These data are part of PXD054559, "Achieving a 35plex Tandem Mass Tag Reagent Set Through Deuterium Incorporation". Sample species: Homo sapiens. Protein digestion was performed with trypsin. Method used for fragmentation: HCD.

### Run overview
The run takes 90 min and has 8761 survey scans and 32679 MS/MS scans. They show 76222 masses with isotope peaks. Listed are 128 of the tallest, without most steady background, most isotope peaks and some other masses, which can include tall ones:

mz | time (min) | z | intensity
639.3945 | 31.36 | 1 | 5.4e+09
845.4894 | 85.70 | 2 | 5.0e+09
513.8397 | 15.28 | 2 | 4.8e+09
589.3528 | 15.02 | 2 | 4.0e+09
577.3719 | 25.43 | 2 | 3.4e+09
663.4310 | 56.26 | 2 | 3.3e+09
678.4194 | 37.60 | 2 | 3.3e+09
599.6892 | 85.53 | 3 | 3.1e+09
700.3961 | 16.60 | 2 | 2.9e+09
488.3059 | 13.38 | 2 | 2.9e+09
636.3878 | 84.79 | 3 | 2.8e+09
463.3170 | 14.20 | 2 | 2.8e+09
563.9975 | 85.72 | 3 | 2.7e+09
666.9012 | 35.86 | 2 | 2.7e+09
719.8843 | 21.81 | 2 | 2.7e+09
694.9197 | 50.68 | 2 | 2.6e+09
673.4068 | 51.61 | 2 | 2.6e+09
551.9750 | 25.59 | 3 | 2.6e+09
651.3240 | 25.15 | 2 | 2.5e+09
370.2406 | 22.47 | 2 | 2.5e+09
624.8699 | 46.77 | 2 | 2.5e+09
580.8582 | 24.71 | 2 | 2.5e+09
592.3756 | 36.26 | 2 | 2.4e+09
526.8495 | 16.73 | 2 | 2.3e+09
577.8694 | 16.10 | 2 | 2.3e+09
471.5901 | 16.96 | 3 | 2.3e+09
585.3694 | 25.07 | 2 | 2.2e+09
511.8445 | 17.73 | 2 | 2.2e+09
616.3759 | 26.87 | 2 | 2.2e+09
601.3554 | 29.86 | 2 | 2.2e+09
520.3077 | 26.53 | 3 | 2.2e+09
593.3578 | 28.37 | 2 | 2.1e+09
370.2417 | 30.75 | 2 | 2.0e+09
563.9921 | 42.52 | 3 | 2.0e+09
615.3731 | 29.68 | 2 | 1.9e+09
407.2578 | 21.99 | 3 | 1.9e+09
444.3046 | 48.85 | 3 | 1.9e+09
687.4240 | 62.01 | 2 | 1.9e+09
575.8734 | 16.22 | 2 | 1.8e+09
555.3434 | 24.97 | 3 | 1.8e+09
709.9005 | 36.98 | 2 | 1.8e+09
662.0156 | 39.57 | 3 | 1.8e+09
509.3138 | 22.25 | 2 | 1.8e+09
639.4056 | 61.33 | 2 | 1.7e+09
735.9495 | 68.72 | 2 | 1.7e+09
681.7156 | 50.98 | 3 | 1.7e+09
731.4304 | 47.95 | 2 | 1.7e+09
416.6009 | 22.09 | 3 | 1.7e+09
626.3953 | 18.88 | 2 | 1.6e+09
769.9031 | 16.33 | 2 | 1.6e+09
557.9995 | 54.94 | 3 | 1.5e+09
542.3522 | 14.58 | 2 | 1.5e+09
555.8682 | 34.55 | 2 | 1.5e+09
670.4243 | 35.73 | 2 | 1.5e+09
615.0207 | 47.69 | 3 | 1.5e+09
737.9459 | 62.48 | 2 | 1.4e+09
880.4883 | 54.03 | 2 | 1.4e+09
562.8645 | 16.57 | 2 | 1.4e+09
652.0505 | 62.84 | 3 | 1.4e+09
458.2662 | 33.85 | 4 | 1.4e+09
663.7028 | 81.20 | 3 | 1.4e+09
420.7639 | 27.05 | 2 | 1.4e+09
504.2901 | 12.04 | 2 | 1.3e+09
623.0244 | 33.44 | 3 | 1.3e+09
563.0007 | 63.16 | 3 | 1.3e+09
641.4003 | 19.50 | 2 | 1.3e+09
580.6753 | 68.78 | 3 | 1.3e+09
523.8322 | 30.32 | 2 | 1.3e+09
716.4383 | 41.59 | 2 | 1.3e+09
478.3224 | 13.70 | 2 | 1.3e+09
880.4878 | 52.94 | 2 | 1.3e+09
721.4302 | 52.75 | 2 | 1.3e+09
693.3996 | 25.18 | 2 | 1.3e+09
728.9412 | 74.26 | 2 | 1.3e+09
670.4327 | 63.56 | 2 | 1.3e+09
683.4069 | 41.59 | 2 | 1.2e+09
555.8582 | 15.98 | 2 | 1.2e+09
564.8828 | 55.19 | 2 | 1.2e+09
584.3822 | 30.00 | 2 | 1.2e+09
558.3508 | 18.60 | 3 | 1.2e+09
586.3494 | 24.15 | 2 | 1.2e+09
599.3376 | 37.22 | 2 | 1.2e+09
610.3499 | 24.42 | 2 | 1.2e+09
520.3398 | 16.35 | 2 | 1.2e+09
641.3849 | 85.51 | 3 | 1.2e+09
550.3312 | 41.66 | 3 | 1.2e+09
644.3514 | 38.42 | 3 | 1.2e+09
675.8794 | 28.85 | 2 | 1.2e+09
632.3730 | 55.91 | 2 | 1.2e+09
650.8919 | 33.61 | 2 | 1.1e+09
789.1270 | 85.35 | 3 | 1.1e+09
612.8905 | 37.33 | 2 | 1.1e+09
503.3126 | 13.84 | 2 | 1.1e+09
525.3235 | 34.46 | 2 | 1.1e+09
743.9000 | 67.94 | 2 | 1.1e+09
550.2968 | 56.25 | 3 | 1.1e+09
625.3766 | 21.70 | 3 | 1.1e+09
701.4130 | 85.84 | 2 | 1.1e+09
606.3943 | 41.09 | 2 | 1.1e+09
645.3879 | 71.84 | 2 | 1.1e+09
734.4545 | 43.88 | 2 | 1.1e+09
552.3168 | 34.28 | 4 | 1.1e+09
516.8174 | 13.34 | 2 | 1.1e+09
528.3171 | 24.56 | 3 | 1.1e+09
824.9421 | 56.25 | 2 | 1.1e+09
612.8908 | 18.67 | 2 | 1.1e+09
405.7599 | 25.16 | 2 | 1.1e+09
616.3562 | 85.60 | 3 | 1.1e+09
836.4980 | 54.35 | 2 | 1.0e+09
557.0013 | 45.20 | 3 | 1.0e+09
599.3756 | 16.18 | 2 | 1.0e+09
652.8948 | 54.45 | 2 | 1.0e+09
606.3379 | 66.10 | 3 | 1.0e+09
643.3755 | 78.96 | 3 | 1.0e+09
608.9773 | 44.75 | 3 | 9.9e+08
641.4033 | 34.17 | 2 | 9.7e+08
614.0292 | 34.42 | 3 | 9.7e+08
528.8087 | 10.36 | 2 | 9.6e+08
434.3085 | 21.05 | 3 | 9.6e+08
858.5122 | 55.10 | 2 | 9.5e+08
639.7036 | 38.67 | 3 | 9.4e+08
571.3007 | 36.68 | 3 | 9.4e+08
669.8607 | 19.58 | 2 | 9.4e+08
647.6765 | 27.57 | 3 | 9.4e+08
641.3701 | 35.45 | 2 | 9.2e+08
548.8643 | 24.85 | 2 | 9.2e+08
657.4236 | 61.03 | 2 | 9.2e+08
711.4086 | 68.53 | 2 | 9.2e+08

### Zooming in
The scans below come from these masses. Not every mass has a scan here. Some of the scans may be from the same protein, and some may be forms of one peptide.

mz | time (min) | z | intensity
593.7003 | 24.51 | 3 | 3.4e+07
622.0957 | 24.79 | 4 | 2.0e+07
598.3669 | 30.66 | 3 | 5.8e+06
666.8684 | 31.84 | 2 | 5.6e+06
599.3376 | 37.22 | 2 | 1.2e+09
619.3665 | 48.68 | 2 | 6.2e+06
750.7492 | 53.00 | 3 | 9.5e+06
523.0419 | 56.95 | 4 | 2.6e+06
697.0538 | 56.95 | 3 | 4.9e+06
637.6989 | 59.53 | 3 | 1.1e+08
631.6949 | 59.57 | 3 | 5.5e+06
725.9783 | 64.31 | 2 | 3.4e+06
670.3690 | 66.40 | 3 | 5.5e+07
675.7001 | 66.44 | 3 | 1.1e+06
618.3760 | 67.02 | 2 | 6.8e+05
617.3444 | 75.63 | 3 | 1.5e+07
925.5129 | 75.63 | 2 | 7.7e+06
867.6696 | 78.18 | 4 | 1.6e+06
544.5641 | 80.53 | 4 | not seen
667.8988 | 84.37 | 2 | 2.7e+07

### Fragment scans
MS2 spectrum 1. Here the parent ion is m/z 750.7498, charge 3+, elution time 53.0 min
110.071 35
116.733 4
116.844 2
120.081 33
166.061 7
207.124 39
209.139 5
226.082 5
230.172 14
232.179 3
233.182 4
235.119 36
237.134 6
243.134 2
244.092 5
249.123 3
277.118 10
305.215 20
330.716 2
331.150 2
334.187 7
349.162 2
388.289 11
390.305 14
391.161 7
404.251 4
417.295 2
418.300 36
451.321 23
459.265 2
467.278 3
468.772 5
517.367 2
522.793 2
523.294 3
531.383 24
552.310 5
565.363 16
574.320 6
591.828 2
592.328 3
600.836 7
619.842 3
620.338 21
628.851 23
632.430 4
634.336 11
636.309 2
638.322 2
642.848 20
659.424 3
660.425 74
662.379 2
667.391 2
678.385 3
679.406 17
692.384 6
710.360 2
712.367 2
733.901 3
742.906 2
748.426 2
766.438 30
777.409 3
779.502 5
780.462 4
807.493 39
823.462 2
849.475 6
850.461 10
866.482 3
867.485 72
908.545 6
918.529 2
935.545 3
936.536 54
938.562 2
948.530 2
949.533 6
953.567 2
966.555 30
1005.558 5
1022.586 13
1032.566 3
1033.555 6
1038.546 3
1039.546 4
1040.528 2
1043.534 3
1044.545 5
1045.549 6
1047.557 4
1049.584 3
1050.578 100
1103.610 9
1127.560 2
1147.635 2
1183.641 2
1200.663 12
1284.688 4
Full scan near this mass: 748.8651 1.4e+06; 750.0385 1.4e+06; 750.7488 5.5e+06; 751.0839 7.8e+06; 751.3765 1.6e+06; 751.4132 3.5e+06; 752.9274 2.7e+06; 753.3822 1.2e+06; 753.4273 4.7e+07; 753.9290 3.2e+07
Peptide matches:
- (+304.21)-ILEFENPHVTSNNK(+304.21) [99%]
Source protein: Intraflagellar transport protein 22 homolog (IFT22, Q9H7X7)
Annotation: imm H = 110.071 | imm F = 120.081 | internal PH-CO = 207.124 | internal HV-CO = 209.139 | internal EN-H2O = 226.082 | internal PH = 235.119 | internal HV = 237.134 | internal LE = 243.134 | internal EN = 244.092 | internal EF-CO = 249.123 | internal EF = 277.118 | tag ion = 305.215 | internal PHV = 334.187 | internal NPH = 349.162 | a1 = 390.305 | internal FEN = 391.161 | b1 = 418.300 | y1 = 451.321 | b2 = 531.383 | y7 2+ = 552.310 | y2 = 565.363 | y8-H2O 2+ = 591.828 | y8-NH3 2+ = 592.328 | y8 2+ = 600.836 | a3 = 632.430 | b8-NH3 2+ = 634.336 | internal PHVTSN = 636.309 | b8 2+ = 642.848 | b3 = 660.425 | y3-NH3 = 662.379 | y3 = 679.406 | b9 2+ = 692.384 | b10-H2O 2+ = 733.901 | b10 2+ = 742.906 | y4-H2O = 748.426 | y4 = 766.438 | a4 = 779.502 | b4 = 807.493 | y5-H2O = 849.475 | y5-NH3 = 850.461 | y5 = 867.485 | a5 = 908.545 | b5-H2O = 918.529 | b5 = 936.536 | y6-NH3 = 949.533 | y6 = 966.555 | a6 = 1022.586 | b6-H2O = 1032.566 | b6-NH3 = 1033.555 | b6 = 1050.578 | y7 = 1103.610 | b7 = 1147.635 | y8-NH3 = 1183.641 | y8 = 1200.663 | b8 = 1284.688

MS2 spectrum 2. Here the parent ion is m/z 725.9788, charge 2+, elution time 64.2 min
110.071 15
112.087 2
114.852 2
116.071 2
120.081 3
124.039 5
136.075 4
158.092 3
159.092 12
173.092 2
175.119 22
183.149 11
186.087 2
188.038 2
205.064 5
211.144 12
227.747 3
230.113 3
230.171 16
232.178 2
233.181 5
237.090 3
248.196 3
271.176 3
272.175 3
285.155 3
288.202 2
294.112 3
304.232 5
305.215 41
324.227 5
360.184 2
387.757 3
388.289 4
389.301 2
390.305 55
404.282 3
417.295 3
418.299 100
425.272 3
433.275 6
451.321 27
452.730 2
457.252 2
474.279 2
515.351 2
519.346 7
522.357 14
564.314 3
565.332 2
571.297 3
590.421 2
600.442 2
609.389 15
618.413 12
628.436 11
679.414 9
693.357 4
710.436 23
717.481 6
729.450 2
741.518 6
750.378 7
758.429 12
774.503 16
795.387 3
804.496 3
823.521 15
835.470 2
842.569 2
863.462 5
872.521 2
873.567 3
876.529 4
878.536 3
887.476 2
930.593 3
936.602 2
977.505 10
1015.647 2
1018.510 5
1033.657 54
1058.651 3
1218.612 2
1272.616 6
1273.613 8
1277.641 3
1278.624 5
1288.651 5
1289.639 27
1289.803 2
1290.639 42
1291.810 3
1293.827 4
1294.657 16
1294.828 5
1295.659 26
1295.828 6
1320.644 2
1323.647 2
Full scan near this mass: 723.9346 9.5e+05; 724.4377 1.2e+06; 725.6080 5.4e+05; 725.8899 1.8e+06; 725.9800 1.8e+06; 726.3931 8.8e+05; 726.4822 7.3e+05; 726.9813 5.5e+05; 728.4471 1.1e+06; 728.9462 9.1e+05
Peptide matches:
- (+304.21)-IPIITSAK(+304.21) [99%]
Source protein: Microfibrillar-associated protein 3-like (MFAP3L, O75121) (or a close relative)
Annotation: tag ion = 305.215 | internal PII = 324.227 | a1 = 390.305 | b1 = 418.299 | internal PIIT = 425.272 | y1 = 451.321 | b2 = 515.351 | y2 = 522.357 | a3 = 600.442 | y3 = 609.389 | b3 = 628.436 | y4 = 710.436 | b4 = 741.518 | y5 = 823.521 | b5 = 842.569 | y6 = 936.602 | y7-H2O = 1015.647 | y7 = 1033.657

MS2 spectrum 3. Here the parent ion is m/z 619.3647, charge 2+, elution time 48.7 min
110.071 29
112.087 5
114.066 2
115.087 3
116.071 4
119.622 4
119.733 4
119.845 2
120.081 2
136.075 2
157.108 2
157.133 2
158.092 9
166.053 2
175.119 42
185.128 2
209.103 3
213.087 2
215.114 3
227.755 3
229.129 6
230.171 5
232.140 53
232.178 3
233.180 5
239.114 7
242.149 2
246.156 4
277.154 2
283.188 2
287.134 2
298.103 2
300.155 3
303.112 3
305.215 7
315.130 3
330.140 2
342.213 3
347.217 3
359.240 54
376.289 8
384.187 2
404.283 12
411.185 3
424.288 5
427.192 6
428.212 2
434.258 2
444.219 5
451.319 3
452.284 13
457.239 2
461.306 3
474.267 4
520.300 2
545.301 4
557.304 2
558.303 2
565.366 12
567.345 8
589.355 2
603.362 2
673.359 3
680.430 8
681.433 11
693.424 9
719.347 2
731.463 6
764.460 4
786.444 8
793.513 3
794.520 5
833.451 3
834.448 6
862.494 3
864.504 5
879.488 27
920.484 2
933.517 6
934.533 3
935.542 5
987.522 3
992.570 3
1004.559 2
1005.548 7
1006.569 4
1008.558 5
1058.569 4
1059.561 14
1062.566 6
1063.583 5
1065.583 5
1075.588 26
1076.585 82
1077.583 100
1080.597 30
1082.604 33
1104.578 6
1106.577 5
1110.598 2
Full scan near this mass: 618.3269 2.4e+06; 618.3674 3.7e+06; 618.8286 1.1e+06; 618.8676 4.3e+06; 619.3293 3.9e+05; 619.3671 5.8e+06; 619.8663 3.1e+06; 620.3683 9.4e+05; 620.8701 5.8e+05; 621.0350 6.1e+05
Peptide matches:
- (+304.21)-FLQADLAR [99%]
Source protein: E3 ubiquitin/ISG15 ligase TRIM25 (TRIM25, Q14258)
Annotation: imm R-NH3 = 112.087 | imm F = 120.081 | y1-H2O = 157.108 | y1-NH3 = 158.092 | y1 = 175.119 | y2-NH3 = 229.129 | y2 = 246.156 | internal ADL = 300.155 | tag ion = 305.215 | internal QAD = 315.130 | y3-NH3 = 342.213 | y3 = 359.240 | a1 = 424.288 | internal LQAD = 428.212 | b1 = 452.284 | y4-NH3 = 457.239 | y4 = 474.267 | y5 = 545.301 | b2 = 565.366 | y6 = 673.359 | b3 = 693.424 | b4 = 764.460 | y7 = 786.444 | b5 = 879.488 | b6 = 992.570

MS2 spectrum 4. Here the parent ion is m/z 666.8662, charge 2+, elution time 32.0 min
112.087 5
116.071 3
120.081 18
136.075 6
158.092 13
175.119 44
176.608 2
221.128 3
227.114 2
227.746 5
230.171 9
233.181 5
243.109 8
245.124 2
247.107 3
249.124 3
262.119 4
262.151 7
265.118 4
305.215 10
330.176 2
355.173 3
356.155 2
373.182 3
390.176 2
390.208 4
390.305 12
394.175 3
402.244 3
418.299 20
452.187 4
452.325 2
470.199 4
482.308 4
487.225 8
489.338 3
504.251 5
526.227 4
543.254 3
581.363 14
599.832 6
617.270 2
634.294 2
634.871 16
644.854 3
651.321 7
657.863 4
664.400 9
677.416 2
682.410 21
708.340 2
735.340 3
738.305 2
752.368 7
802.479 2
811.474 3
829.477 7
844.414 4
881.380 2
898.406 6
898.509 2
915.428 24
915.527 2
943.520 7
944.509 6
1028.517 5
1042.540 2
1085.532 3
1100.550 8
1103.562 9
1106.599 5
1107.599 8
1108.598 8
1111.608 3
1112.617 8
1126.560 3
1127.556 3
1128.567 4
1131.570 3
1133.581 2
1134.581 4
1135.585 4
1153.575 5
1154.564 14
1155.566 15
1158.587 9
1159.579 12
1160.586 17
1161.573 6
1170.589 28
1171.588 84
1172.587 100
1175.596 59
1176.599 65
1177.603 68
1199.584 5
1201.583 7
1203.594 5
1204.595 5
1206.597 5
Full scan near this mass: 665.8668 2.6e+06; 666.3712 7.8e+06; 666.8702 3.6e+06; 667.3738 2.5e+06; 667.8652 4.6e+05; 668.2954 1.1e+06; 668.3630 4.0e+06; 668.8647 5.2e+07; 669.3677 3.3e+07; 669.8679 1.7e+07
Peptide matches:
- (+304.21)-IYTFNQSR [99%]
Source protein: UTP--glucose-1-phosphate uridylyltransferase (UGP2, Q16851)
Annotation: imm R-NH3 = 112.087 | imm F = 120.081 | imm Y = 136.075 | y1-NH3 = 158.092 | y1 = 175.119 | y2-NH3 = 245.124 | y2 = 262.151 | tag ion = 305.215 | y3-NH3 = 373.182 | internal FNQ = 390.176 | y3 = 390.208 | a1 = 390.305 | b1 = 418.299 | y4-NH3 = 487.225 | y4 = 504.251 | internal YTFN = 526.227 | b2 = 581.363 | y5-NH3 = 634.294 | y5 = 651.321 | prec-H2O 2+ = 657.863 | b3-H2O = 664.400 | b3 = 682.410 | y6-NH3 = 735.340 | y6 = 752.368 | b4-H2O = 811.474 | b4 = 829.477 | y7-NH3 = 898.406 | y7 = 915.428 | a5 = 915.527 | b5 = 943.520

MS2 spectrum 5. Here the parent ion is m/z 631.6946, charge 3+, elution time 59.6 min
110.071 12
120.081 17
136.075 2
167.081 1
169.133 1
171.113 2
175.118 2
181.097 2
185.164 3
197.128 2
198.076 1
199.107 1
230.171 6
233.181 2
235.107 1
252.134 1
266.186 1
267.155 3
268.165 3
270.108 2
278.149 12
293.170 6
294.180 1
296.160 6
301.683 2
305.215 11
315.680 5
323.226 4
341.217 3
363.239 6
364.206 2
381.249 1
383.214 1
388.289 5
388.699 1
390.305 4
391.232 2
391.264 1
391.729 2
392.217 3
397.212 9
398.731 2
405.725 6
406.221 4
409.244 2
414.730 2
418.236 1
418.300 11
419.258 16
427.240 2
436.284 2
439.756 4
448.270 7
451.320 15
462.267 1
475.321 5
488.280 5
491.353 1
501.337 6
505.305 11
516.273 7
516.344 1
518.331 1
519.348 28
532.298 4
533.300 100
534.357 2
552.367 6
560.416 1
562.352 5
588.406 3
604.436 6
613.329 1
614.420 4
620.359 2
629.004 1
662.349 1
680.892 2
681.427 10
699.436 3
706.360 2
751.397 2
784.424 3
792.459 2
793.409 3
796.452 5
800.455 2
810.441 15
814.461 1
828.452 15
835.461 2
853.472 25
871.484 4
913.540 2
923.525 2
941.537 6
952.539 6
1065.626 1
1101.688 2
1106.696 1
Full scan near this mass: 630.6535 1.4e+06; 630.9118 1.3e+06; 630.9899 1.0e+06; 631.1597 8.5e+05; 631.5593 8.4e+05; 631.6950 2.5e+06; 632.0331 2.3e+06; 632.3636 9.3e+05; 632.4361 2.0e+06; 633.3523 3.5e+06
Peptide matches: unassigned

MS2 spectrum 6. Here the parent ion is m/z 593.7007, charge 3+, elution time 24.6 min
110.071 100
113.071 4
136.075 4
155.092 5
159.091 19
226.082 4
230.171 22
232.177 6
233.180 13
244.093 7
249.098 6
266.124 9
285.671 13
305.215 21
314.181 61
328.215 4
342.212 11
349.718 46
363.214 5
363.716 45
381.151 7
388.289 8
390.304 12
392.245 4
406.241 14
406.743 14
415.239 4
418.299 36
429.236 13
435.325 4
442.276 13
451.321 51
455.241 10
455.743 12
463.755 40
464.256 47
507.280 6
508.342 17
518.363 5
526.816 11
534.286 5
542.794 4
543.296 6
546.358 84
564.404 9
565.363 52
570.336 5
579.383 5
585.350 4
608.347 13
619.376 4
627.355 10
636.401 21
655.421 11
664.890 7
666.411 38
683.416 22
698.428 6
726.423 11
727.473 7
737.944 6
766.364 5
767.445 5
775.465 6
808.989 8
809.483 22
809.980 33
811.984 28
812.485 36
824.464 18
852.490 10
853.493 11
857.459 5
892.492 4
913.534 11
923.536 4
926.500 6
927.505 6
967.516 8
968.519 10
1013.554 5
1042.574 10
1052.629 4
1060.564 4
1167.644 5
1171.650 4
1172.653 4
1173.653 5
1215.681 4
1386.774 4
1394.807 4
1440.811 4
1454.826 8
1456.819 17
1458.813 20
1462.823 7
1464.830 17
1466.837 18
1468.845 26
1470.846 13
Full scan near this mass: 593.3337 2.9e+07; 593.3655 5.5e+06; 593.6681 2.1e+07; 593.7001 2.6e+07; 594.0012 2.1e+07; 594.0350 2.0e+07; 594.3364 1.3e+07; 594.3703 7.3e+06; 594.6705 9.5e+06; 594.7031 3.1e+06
Peptide matches:
- (+304.21)-K(+304.21)EGEYIK(+304.21) [90%]
Source protein: Small ubiquitin-related modifier 1 (SUMO1, P63165)
Annotation: imm Y = 136.075 | tag ion = 305.215 | y1 = 451.321 | b4 2+ = 526.816 | y2 = 564.404 | b5 2+ = 608.347 | b6 2+ = 664.890 | y3 = 727.473 | y5 = 913.534 | y6 = 1042.574 | b4 = 1052.629 | b5 = 1215.681

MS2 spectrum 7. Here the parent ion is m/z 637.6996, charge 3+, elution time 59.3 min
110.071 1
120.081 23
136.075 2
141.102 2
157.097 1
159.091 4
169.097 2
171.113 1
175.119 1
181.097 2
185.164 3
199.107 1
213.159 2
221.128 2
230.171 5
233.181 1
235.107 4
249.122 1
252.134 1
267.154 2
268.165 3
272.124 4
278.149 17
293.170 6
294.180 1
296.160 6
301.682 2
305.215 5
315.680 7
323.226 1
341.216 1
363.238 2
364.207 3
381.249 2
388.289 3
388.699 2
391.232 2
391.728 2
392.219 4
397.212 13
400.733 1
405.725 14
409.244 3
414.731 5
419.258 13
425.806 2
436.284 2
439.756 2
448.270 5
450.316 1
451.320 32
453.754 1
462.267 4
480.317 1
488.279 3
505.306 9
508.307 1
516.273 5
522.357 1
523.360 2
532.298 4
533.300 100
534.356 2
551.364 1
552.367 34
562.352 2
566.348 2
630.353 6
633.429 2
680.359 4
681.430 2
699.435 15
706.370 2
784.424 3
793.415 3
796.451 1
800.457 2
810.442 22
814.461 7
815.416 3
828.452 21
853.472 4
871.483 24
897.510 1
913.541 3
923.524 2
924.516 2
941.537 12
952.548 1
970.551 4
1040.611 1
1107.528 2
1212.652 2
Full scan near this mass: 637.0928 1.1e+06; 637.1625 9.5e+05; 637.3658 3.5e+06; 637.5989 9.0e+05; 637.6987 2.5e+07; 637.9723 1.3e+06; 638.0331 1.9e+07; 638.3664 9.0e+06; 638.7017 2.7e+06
Peptide matches:
- (+304.21)-NNPPTLVGDFTK(+304.21) [99%]
Source protein: Serine/threonine-protein kinase 26 (STK26, Q9P289)
Annotation: imm F = 120.081 | internal VG = 157.097 | internal PT-CO = 171.113 | internal PT-H2O = 181.097 | internal LV-CO = 185.164 | internal PT = 199.107 | internal LV = 213.159 | internal FT-CO = 221.128 | internal FT = 249.122 | internal VGD = 272.124 | internal PPT-H2O = 278.149 | internal PPT = 296.160 | tag ion = 305.215 | y3-H2O 2+ = 341.216 | internal PPTL = 409.244 | b1 = 419.258 | y1 = 451.320 | a2 = 505.306 | b2-NH3 = 516.273 | b2 = 533.300 | y2-H2O = 534.356 | y2 = 552.367 | b3 = 630.353 | y3-H2O = 681.430 | y3 = 699.435 | y4-H2O = 796.451 | a5 = 800.457 | b5-H2O = 810.442 | y4 = 814.461 | b5 = 828.452 | y5-H2O = 853.472 | y5 = 871.483 | a6 = 913.541 | b6-H2O = 923.524 | b6-NH3 = 924.516 | b6 = 941.537 | y6-H2O = 952.548 | y6 = 970.551 | b7 = 1040.611 | b9 = 1212.652

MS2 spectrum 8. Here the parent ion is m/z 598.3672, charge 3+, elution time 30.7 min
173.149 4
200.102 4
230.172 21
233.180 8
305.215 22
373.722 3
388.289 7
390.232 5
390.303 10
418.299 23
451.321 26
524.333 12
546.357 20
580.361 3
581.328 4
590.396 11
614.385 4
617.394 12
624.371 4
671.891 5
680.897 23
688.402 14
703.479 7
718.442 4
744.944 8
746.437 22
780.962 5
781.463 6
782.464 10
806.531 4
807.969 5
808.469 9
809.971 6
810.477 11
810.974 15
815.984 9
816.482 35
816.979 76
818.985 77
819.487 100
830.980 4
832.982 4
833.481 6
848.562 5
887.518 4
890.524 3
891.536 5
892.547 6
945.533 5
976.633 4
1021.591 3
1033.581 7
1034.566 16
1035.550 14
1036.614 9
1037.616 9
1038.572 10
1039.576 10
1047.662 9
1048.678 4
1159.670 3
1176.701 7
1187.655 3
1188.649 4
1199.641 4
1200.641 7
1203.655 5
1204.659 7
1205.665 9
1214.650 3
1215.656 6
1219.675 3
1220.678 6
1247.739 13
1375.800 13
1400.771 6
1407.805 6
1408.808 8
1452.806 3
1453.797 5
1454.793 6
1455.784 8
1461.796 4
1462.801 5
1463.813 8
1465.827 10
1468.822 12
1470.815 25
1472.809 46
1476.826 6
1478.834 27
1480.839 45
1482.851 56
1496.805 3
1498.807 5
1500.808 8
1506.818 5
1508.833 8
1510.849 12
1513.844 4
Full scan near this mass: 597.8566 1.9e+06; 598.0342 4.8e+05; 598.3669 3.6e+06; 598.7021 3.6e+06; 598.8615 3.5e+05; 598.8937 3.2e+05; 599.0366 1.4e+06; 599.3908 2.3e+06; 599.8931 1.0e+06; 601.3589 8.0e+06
Peptide matches:
- (+304.21)-LQAEAQQLRK(+304.21) [99%]
Source protein: Hsp90 co-chaperone Cdc37 (CDC37, Q16543)
Annotation: tag ion = 305.215 | a1 = 390.303 | b1 = 418.299 | y1 = 451.321 | y6 2+ = 524.333 | b2 = 546.357 | y2-NH3 = 590.396 | b3 = 617.394 | y8 2+ = 624.371 | b9 2+ = 671.891 | y9 2+ = 688.402 | y3-NH3 = 703.479 | a4 = 718.442 | b4 = 746.437 | y4 = 848.562 | b6 = 945.533 | y6 = 1047.662 | y7-NH3 = 1159.670 | y7 = 1176.701 | y8 = 1247.739 | y9 = 1375.800

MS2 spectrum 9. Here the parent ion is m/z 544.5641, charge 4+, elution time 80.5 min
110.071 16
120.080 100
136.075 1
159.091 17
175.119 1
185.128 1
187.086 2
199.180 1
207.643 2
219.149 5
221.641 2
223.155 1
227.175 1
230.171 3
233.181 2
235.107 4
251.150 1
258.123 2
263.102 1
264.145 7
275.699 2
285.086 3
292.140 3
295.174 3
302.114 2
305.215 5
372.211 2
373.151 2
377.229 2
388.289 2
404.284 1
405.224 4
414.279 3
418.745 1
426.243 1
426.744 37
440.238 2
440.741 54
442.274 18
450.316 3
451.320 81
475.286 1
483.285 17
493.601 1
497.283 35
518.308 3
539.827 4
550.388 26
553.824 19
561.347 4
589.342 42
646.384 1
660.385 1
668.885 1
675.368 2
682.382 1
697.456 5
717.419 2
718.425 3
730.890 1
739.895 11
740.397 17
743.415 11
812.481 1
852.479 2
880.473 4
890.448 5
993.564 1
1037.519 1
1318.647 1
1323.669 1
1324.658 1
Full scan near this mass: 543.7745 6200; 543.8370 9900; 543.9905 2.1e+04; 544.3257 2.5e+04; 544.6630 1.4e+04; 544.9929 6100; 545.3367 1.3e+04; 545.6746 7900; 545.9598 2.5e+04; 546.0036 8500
Peptide matches:
- (+304.21)-HFPGHLLAWDFVK(+304.21) [99%]
Source protein: Leucyl-cystinyl aminopeptidase (LNPEP, Q9UIQ6)
Annotation: imm H = 110.071 | imm F = 120.080 | imm W = 159.091 | internal LA = 185.128 | internal LL-CO = 199.180 | b1 2+ = 221.641 | internal HL-CO = 223.155 | internal LL = 227.175 | internal DF-CO = 235.107 | internal HL = 251.150 | internal AW = 258.123 | internal DF = 263.102 | y2 2+ = 275.699 | internal PGH = 292.140 | b2 2+ = 295.174 | internal WD = 302.114 | tag ion = 305.215 | b4 2+ = 372.211 | internal AWD = 373.151 | internal PGHL = 405.224 | a1 = 414.279 | b5 2+ = 440.741 | b1 = 442.274 | y1 = 451.320 | b10 3+ = 493.601 | b6 2+ = 497.283 | internal PGHLL = 518.308 | y2 = 550.388 | b7 2+ = 553.824 | a2 = 561.347 | b2 = 589.342 | b9 2+ = 682.382 | y3 = 697.456 | b10-H2O 2+ = 730.890 | b10 2+ = 739.895 | b10 2+ iso1 = 740.397 | b4 = 743.415 | y4 = 812.481 | a5 = 852.479 | b5 = 880.473 | b6 = 993.564

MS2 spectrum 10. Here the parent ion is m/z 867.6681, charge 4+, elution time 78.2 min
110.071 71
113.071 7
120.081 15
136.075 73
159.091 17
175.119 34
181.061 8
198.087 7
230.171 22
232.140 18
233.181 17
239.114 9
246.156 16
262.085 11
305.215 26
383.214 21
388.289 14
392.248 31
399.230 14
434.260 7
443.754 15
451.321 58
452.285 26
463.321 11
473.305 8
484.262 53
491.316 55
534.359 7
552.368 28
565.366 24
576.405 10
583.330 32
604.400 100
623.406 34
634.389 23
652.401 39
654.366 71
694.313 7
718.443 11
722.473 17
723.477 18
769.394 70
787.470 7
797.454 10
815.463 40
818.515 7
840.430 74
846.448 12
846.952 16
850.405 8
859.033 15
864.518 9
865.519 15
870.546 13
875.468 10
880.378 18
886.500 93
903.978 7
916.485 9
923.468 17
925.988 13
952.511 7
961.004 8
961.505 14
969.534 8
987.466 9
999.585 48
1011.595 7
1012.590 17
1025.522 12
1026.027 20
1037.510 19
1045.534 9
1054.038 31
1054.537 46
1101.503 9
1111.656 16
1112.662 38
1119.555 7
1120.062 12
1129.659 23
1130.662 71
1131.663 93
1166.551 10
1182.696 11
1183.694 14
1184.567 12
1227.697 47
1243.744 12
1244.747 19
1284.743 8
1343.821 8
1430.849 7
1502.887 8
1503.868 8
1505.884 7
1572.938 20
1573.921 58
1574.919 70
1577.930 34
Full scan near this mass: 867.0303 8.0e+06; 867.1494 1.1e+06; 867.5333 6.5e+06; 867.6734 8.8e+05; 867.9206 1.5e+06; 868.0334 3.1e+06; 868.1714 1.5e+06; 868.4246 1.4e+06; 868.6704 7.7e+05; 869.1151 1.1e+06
Peptide matches:
- (+304.21)-FLSYALIDPTHEGTAEGMENM(+15.99)ADAVTHAR [98%]
Source protein: Golgi-specific brefeldin A-resistance guanine nucleotide exchange factor 1 (GBF1, Q92538)
Annotation: imm H = 110.071 | imm F = 120.081 | imm Y = 136.075 | y1 = 175.119 | internal TH = 239.114 | y2 = 246.156 | internal NM(+15.99) = 262.085 | tag ion = 305.215 | y3 = 383.214 | b1 = 452.285 | y4 = 484.262 | b2 = 565.366 | y5 = 583.330 | b3-H2O = 634.389 | b3 = 652.401 | y6 = 654.366 | y7 = 769.394 | a4 = 787.470 | b4-H2O = 797.454 | b4 = 815.463 | y8 = 840.430 | b12 2+ = 846.448 | b12 2+ iso1 = 846.952 | y17-NH3 2+ = 880.378 | b5 = 886.500 | b14-H2O 2+ = 916.485 | y9-CH4SO = 923.468 | b15 2+ = 961.004 | b15 2+ iso1 = 961.505 | y9 = 987.466 | b6 = 999.585 | b16 2+ = 1025.522 | b16 2+ iso1 = 1026.027 | y10-CH4SO = 1037.510 | b17 2+ = 1054.038 | b17 2+ iso1 = 1054.537 | y10 = 1101.503 | b7 = 1112.662 | b18 2+ = 1119.555 | b18 2+ iso1 = 1120.062 | y11-CH4SO = 1166.551 | b8 = 1227.697

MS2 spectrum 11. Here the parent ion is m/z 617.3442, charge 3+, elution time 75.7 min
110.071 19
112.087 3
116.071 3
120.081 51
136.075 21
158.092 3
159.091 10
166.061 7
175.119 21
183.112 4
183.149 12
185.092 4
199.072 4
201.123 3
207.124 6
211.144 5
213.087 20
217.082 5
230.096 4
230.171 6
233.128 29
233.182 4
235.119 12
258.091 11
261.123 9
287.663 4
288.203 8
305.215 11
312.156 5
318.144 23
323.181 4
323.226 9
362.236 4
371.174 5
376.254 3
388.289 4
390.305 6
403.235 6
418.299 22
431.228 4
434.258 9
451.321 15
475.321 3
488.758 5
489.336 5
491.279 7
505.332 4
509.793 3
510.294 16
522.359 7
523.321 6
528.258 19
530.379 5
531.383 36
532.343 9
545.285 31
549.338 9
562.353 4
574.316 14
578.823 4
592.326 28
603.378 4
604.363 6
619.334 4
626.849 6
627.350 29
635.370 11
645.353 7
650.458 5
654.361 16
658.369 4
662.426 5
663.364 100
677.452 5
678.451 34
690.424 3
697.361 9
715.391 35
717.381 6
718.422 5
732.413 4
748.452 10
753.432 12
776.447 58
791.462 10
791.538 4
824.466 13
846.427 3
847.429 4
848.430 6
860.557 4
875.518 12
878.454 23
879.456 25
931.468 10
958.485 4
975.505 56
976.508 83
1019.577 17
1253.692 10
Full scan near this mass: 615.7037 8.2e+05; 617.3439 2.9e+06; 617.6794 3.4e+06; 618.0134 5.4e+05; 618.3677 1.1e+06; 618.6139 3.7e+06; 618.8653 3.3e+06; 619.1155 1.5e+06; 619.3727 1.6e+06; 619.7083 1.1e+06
Peptide matches:
- (+304.21)-EGTALVPYGLPC(+57.02)IR [99%]
Source protein: Golgi-specific brefeldin A-resistance guanine nucleotide exchange factor 1 (GBF1, Q92538)
Annotation: imm R-NH3 = 112.087 | imm Y = 136.075 | y1-NH3 = 158.092 | y1 = 175.119 | y2 = 288.203 | tag ion = 305.215 | internal PYG = 318.144 | internal LPC(+57.02) = 371.174 | internal PYGL = 431.228 | b1 = 434.258 | b2 = 491.279 | y4-NH3 = 528.258 | y4 = 545.285 | b3-H2O = 574.316 | b3 = 592.326 | a4 = 635.370 | b4-H2O = 645.353 | y5 = 658.369 | b4 = 663.364 | y6 = 715.391 | a5 = 748.452 | b5 = 776.447 | b6 = 875.518 | y7 = 878.454 | y7 iso1 = 879.456 | y8-NH3 = 958.485 | y8 = 975.505

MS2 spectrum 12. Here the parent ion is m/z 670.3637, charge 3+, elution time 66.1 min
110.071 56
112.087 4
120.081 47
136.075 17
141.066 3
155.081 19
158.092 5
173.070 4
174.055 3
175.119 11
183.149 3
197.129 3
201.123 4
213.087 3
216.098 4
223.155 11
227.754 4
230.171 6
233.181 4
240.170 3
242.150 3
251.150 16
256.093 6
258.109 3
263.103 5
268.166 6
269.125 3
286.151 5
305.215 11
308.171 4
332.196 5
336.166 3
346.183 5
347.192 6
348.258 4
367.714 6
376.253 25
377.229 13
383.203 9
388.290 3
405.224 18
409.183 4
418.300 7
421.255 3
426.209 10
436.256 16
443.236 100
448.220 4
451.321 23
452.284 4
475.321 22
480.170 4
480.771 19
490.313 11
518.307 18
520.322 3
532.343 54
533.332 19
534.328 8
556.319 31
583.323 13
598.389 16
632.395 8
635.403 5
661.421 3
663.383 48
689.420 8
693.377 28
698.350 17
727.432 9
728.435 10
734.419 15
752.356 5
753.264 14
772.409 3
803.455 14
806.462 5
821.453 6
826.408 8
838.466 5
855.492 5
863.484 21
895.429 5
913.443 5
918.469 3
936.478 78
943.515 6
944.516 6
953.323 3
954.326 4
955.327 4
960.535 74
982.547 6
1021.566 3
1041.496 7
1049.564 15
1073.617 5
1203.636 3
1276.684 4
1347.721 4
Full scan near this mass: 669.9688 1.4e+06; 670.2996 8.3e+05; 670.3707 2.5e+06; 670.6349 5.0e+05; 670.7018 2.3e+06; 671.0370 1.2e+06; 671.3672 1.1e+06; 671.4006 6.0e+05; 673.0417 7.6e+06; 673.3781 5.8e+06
Peptide matches:
- (+304.21)-AVGMASDIPGLHLPGGGR [90%]
Source protein: Golgi-specific brefeldin A-resistance guanine nucleotide exchange factor 1 (GBF1, Q92538)
Annotation: imm H = 110.071 | imm R-NH3 = 112.087 | internal PG = 155.081 | y1-NH3 = 158.092 | y1 = 175.119 | internal LH-CO = 223.155 | internal LH = 251.150 | internal IPG = 268.166 | internal PGGG = 269.125 | tag ion = 305.215 | internal GLH = 308.171 | y4 = 346.183 | y7 2+ = 347.192 | a1 = 348.258 | b1 = 376.253 | internal PGLH = 405.224 | internal GLHL = 421.255 | y5-NH3 = 426.209 | y5 = 443.236 | b2 = 475.321 | y10 2+ = 480.771 | internal PGLHL = 518.307 | b3 = 532.343 | y6 = 556.319 | b4 = 663.383 | y7 = 693.377 | b5 = 734.419 | y8 = 806.462 | b6 = 821.453 | y9 = 863.484 | b7-H2O = 918.469 | b7 = 936.478 | y10-NH3 = 943.515 | y10-NH3 iso1 = 944.516 | y10 = 960.535 | a8 = 1021.566 | b8 = 1049.564 | y11 = 1073.617 | b10 = 1203.636

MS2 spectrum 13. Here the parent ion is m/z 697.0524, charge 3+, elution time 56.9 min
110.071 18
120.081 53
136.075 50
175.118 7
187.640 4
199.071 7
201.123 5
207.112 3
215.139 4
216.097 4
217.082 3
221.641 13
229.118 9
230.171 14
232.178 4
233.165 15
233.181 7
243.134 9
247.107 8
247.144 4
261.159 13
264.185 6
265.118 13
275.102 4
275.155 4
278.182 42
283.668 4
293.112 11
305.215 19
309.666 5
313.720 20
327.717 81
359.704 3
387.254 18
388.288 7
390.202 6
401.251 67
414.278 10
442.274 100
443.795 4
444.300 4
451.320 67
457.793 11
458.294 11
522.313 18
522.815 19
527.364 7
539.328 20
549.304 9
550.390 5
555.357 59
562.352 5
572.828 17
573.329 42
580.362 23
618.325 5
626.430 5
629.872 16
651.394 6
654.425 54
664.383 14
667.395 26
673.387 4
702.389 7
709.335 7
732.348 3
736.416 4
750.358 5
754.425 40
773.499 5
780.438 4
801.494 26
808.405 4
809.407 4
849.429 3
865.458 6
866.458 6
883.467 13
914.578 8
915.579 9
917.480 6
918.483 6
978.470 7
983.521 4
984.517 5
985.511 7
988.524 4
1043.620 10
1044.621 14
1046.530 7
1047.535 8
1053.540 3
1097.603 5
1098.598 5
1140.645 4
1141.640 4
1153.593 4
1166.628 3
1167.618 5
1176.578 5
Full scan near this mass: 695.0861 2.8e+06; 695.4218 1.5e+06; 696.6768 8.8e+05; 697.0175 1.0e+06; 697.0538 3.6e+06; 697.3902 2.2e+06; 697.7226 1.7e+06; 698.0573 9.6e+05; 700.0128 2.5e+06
Peptide matches:
- (+304.21)-HIVFLEYESSEK(+304.21) [99%]
Source protein: Phosphatidylinositol-3,5-bisphosphate 3-phosphatase MTMR14 (MTMR14, Q8NCE2)
Annotation: imm H = 110.071 | imm F = 120.081 | imm Y = 136.075 | internal ES-H2O = 199.071 | internal LE-CO = 215.139 | internal ES = 217.082 | b1 2+ = 221.641 | internal FL-CO = 233.165 | internal LE = 243.134 | internal VF = 247.144 | internal FL = 261.159 | internal EY-CO = 265.118 | internal EY-H2O = 275.102 | b2 2+ = 278.182 | internal EY = 293.112 | tag ion = 305.215 | b3 2+ = 327.717 | internal FLE = 390.202 | b4 2+ = 401.251 | a1 = 414.278 | b1 = 442.274 | y1 = 451.320 | b5 2+ = 457.793 | b5 2+ iso1 = 458.294 | b6 2+ = 522.313 | b6 2+ iso1 = 522.815 | a2 = 527.364 | b2 = 555.357 | y2-H2O = 562.352 | y2 = 580.362 | a3 = 626.430 | b3 = 654.425 | y3 = 667.395 | y4-H2O = 736.416 | y4 = 754.425 | a4 = 773.499 | b4 = 801.494 | y5-H2O = 865.458 | y5-H2O iso1 = 866.458 | y5 = 883.467 | b5 = 914.578 | b5 iso1 = 915.579 | b6 = 1043.620 | b6 iso1 = 1044.621 | y6 = 1046.530 | y6 iso1 = 1047.535

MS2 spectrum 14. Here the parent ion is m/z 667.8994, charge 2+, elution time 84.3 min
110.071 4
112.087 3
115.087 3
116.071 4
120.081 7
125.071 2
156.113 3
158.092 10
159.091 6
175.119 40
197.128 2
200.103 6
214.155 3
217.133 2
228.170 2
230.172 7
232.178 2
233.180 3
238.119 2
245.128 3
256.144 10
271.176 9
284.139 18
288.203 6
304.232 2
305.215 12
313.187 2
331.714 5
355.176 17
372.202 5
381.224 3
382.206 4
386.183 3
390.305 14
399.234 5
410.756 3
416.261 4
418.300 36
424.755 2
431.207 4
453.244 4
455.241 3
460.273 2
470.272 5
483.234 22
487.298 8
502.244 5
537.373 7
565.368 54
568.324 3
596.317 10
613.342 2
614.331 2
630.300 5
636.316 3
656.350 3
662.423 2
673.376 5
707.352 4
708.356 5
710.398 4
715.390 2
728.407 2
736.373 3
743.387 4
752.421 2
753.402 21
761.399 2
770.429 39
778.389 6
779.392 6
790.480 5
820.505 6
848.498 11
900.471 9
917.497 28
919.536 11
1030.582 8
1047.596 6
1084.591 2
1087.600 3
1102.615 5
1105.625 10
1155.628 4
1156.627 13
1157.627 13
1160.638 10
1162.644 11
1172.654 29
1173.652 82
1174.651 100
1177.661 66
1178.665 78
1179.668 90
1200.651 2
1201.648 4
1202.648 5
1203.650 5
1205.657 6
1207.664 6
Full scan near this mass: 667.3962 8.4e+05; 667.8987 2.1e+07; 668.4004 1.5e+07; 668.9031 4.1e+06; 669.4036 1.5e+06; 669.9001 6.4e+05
Peptide matches:
- (+304.21)-LFPWAQIR [99%]
Source protein: Leucyl-cystinyl aminopeptidase (LNPEP, Q9UIQ6)
Annotation: imm R-NH3 = 112.087 | imm F = 120.081 | y1-NH3 = 158.092 | imm W = 159.091 | y1 = 175.119 | y2-NH3 = 271.176 | y2 = 288.203 | tag ion = 305.215 | internal AQI = 313.187 | internal PWA = 355.176 | internal WAQ = 386.183 | a1 = 390.305 | y3-NH3 = 399.234 | y3 = 416.261 | b1 = 418.300 | internal FPW = 431.207 | y4-NH3 = 470.272 | internal PWAQ = 483.234 | y4 = 487.298 | internal FPWA = 502.244 | a2 = 537.373 | b2 = 565.368 | internal PWAQI = 596.317 | y5-NH3 = 656.350 | b3 = 662.423 | y5 = 673.376 | y6-NH3 = 753.402 | y6 = 770.429 | a4 = 820.505 | b4 = 848.498 | y7-NH3 = 900.471 | y7 = 917.497 | b5 = 919.536 | b6 = 1047.596

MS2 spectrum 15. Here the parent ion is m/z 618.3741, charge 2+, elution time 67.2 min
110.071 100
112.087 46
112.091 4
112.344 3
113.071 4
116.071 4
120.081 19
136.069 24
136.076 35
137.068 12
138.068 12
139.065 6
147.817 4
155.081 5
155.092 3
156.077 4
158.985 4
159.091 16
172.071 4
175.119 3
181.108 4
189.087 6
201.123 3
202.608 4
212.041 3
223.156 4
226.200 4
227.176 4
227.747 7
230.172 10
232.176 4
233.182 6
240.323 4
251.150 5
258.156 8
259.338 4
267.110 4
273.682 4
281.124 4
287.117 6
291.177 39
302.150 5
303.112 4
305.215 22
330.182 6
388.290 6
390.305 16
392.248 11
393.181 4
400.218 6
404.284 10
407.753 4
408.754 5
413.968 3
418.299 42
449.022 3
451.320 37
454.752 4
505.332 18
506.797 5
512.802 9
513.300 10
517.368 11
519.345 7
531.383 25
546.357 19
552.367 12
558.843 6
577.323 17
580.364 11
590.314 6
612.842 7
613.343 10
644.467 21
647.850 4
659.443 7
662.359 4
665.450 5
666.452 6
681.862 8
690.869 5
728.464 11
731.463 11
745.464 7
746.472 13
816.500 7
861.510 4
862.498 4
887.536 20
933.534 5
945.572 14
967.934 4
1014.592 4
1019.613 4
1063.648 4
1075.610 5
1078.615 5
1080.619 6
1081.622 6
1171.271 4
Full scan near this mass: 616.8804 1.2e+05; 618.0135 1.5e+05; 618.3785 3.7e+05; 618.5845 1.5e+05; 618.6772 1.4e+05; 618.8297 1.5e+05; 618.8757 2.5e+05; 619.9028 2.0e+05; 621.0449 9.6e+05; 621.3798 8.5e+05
Peptide matches: unidentified

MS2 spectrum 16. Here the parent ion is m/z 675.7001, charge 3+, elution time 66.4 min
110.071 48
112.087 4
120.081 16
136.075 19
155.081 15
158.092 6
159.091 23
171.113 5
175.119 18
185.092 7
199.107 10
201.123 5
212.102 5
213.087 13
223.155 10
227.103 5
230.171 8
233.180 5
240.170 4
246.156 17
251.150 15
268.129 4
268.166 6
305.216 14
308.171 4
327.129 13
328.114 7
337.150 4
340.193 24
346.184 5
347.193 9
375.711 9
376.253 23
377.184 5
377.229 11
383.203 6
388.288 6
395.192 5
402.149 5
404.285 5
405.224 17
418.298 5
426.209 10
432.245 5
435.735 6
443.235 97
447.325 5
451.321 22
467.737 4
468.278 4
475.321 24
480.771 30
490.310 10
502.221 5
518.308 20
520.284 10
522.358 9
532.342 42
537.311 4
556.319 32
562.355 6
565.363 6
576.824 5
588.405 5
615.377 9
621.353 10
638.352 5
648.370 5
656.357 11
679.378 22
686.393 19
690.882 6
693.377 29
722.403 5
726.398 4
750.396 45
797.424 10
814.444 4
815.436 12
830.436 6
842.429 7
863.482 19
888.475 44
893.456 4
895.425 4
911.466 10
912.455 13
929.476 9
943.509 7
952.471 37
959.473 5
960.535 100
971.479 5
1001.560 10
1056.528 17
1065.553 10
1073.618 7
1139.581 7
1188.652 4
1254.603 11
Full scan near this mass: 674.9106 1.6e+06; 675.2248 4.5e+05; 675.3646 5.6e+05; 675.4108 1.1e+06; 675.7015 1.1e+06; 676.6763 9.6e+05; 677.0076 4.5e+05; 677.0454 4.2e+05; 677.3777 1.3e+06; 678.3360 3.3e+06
Against scan 12, this peptide measures about 16.01 Da heavier. Recurring here: scan 12's y5, y6, y7, y7 2+, y9, y10, y10 2+ and y11. Shifted by that mass: scan 12's b4 to 679.378, b7 to 952.471, b8 to 1065.553.
Peptide matches:
- (+304.21)-AVGM(+15.99)ASDIPGLHLPGGGR [99%]
Source protein: Golgi-specific brefeldin A-resistance guanine nucleotide exchange factor 1 (GBF1, Q92538)
Annotation: imm H = 110.071 | imm R-NH3 = 112.087 | internal PG = 155.081 | y1-NH3 = 158.092 | internal GL = 171.113 | y1 = 175.119 | internal PGG = 212.102 | internal LH-CO = 223.155 | internal LH = 251.150 | internal IPG = 268.166 | tag ion = 305.216 | internal GLH = 308.171 | y4 = 346.184 | y7 2+ = 347.193 | b1 = 376.253 | internal PGLH = 405.224 | y5-NH3 = 426.209 | y9 2+ = 432.245 | y5 = 443.235 | a2 = 447.325 | b2 = 475.321 | y10 2+ = 480.771 | internal PGLHL = 518.308 | b3 = 532.342 | y11 2+ = 537.311 | y6 = 556.319 | b4-CH4SO = 615.377 | b4 = 679.378 | y7 = 693.377 | y9 = 863.482 | b16-H2O 2+ = 888.475 | y10-NH3 = 943.509 | b7 = 952.471 | y10 = 960.535 | b8-CH4SO = 1001.560 | b8 = 1065.553 | y11 = 1073.618 | y12 = 1188.652

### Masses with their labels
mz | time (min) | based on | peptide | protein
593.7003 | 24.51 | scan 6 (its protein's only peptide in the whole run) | (+304.21)-K(+304.21)EGEYIK(+304.21) | SUMO1 (rests on one peptide)
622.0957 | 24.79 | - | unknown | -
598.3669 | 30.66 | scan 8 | (+304.21)-LQAEAQQLRK(+304.21) | CDC37
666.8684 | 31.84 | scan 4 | (+304.21)-IYTFNQSR | UGP2
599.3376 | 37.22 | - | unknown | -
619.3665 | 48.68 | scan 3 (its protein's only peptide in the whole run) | (+304.21)-FLQADLAR | TRIM25 (rests on one peptide)
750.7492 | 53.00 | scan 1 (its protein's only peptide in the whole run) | (+304.21)-ILEFENPHVTSNNK(+304.21) | IFT22 (rests on one peptide)
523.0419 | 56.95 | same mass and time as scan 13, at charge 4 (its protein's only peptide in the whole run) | (+304.21)-HIVFLEYESSEK(+304.21) | MTMR14 (rests on one peptide)
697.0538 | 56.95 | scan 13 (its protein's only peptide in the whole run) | (+304.21)-HIVFLEYESSEK(+304.21) | MTMR14 (rests on one peptide)
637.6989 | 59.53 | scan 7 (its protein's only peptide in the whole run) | (+304.21)-NNPPTLVGDFTK(+304.21) | STK26 (rests on one peptide)
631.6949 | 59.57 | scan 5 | unknown | -
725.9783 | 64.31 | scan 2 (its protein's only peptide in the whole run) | (+304.21)-IPIITSAK(+304.21) | MFAP3L (or a close relative) (rests on one peptide)
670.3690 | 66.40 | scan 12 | (+304.21)-AVGMASDIPGLHLPGGGR | GBF1
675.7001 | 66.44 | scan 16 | (+304.21)-AVGM(+15.99)ASDIPGLHLPGGGR | GBF1
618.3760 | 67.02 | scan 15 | unknown | -
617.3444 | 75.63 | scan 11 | (+304.21)-EGTALVPYGLPC(+57.02)IR | GBF1
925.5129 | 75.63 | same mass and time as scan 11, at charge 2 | (+304.21)-EGTALVPYGLPC(+57.02)IR | GBF1
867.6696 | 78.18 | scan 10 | (+304.21)-FLSYALIDPTHEGTAEGMENM(+15.99)ADAVTHAR | GBF1
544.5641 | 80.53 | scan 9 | (+304.21)-HFPGHLLAWDFVK(+304.21) | LNPEP
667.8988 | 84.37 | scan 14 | (+304.21)-LFPWAQIR | LNPEP

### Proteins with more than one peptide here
- Scans 9 and 14: 2 peptides of Leucyl-cystinyl aminopeptidase (LNPEP, Q9UIQ6). These scans cover residues 160-167 and 934-946 of its 1025 residues.
- Scans 10, 11, 12 and 16: 3 peptides of Golgi-specific brefeldin A-resistance guanine nucleotide exchange factor 1 (GBF1, Q92538). These scans cover residues 92-120, 393-406 and 635-652 of its 1860 residues.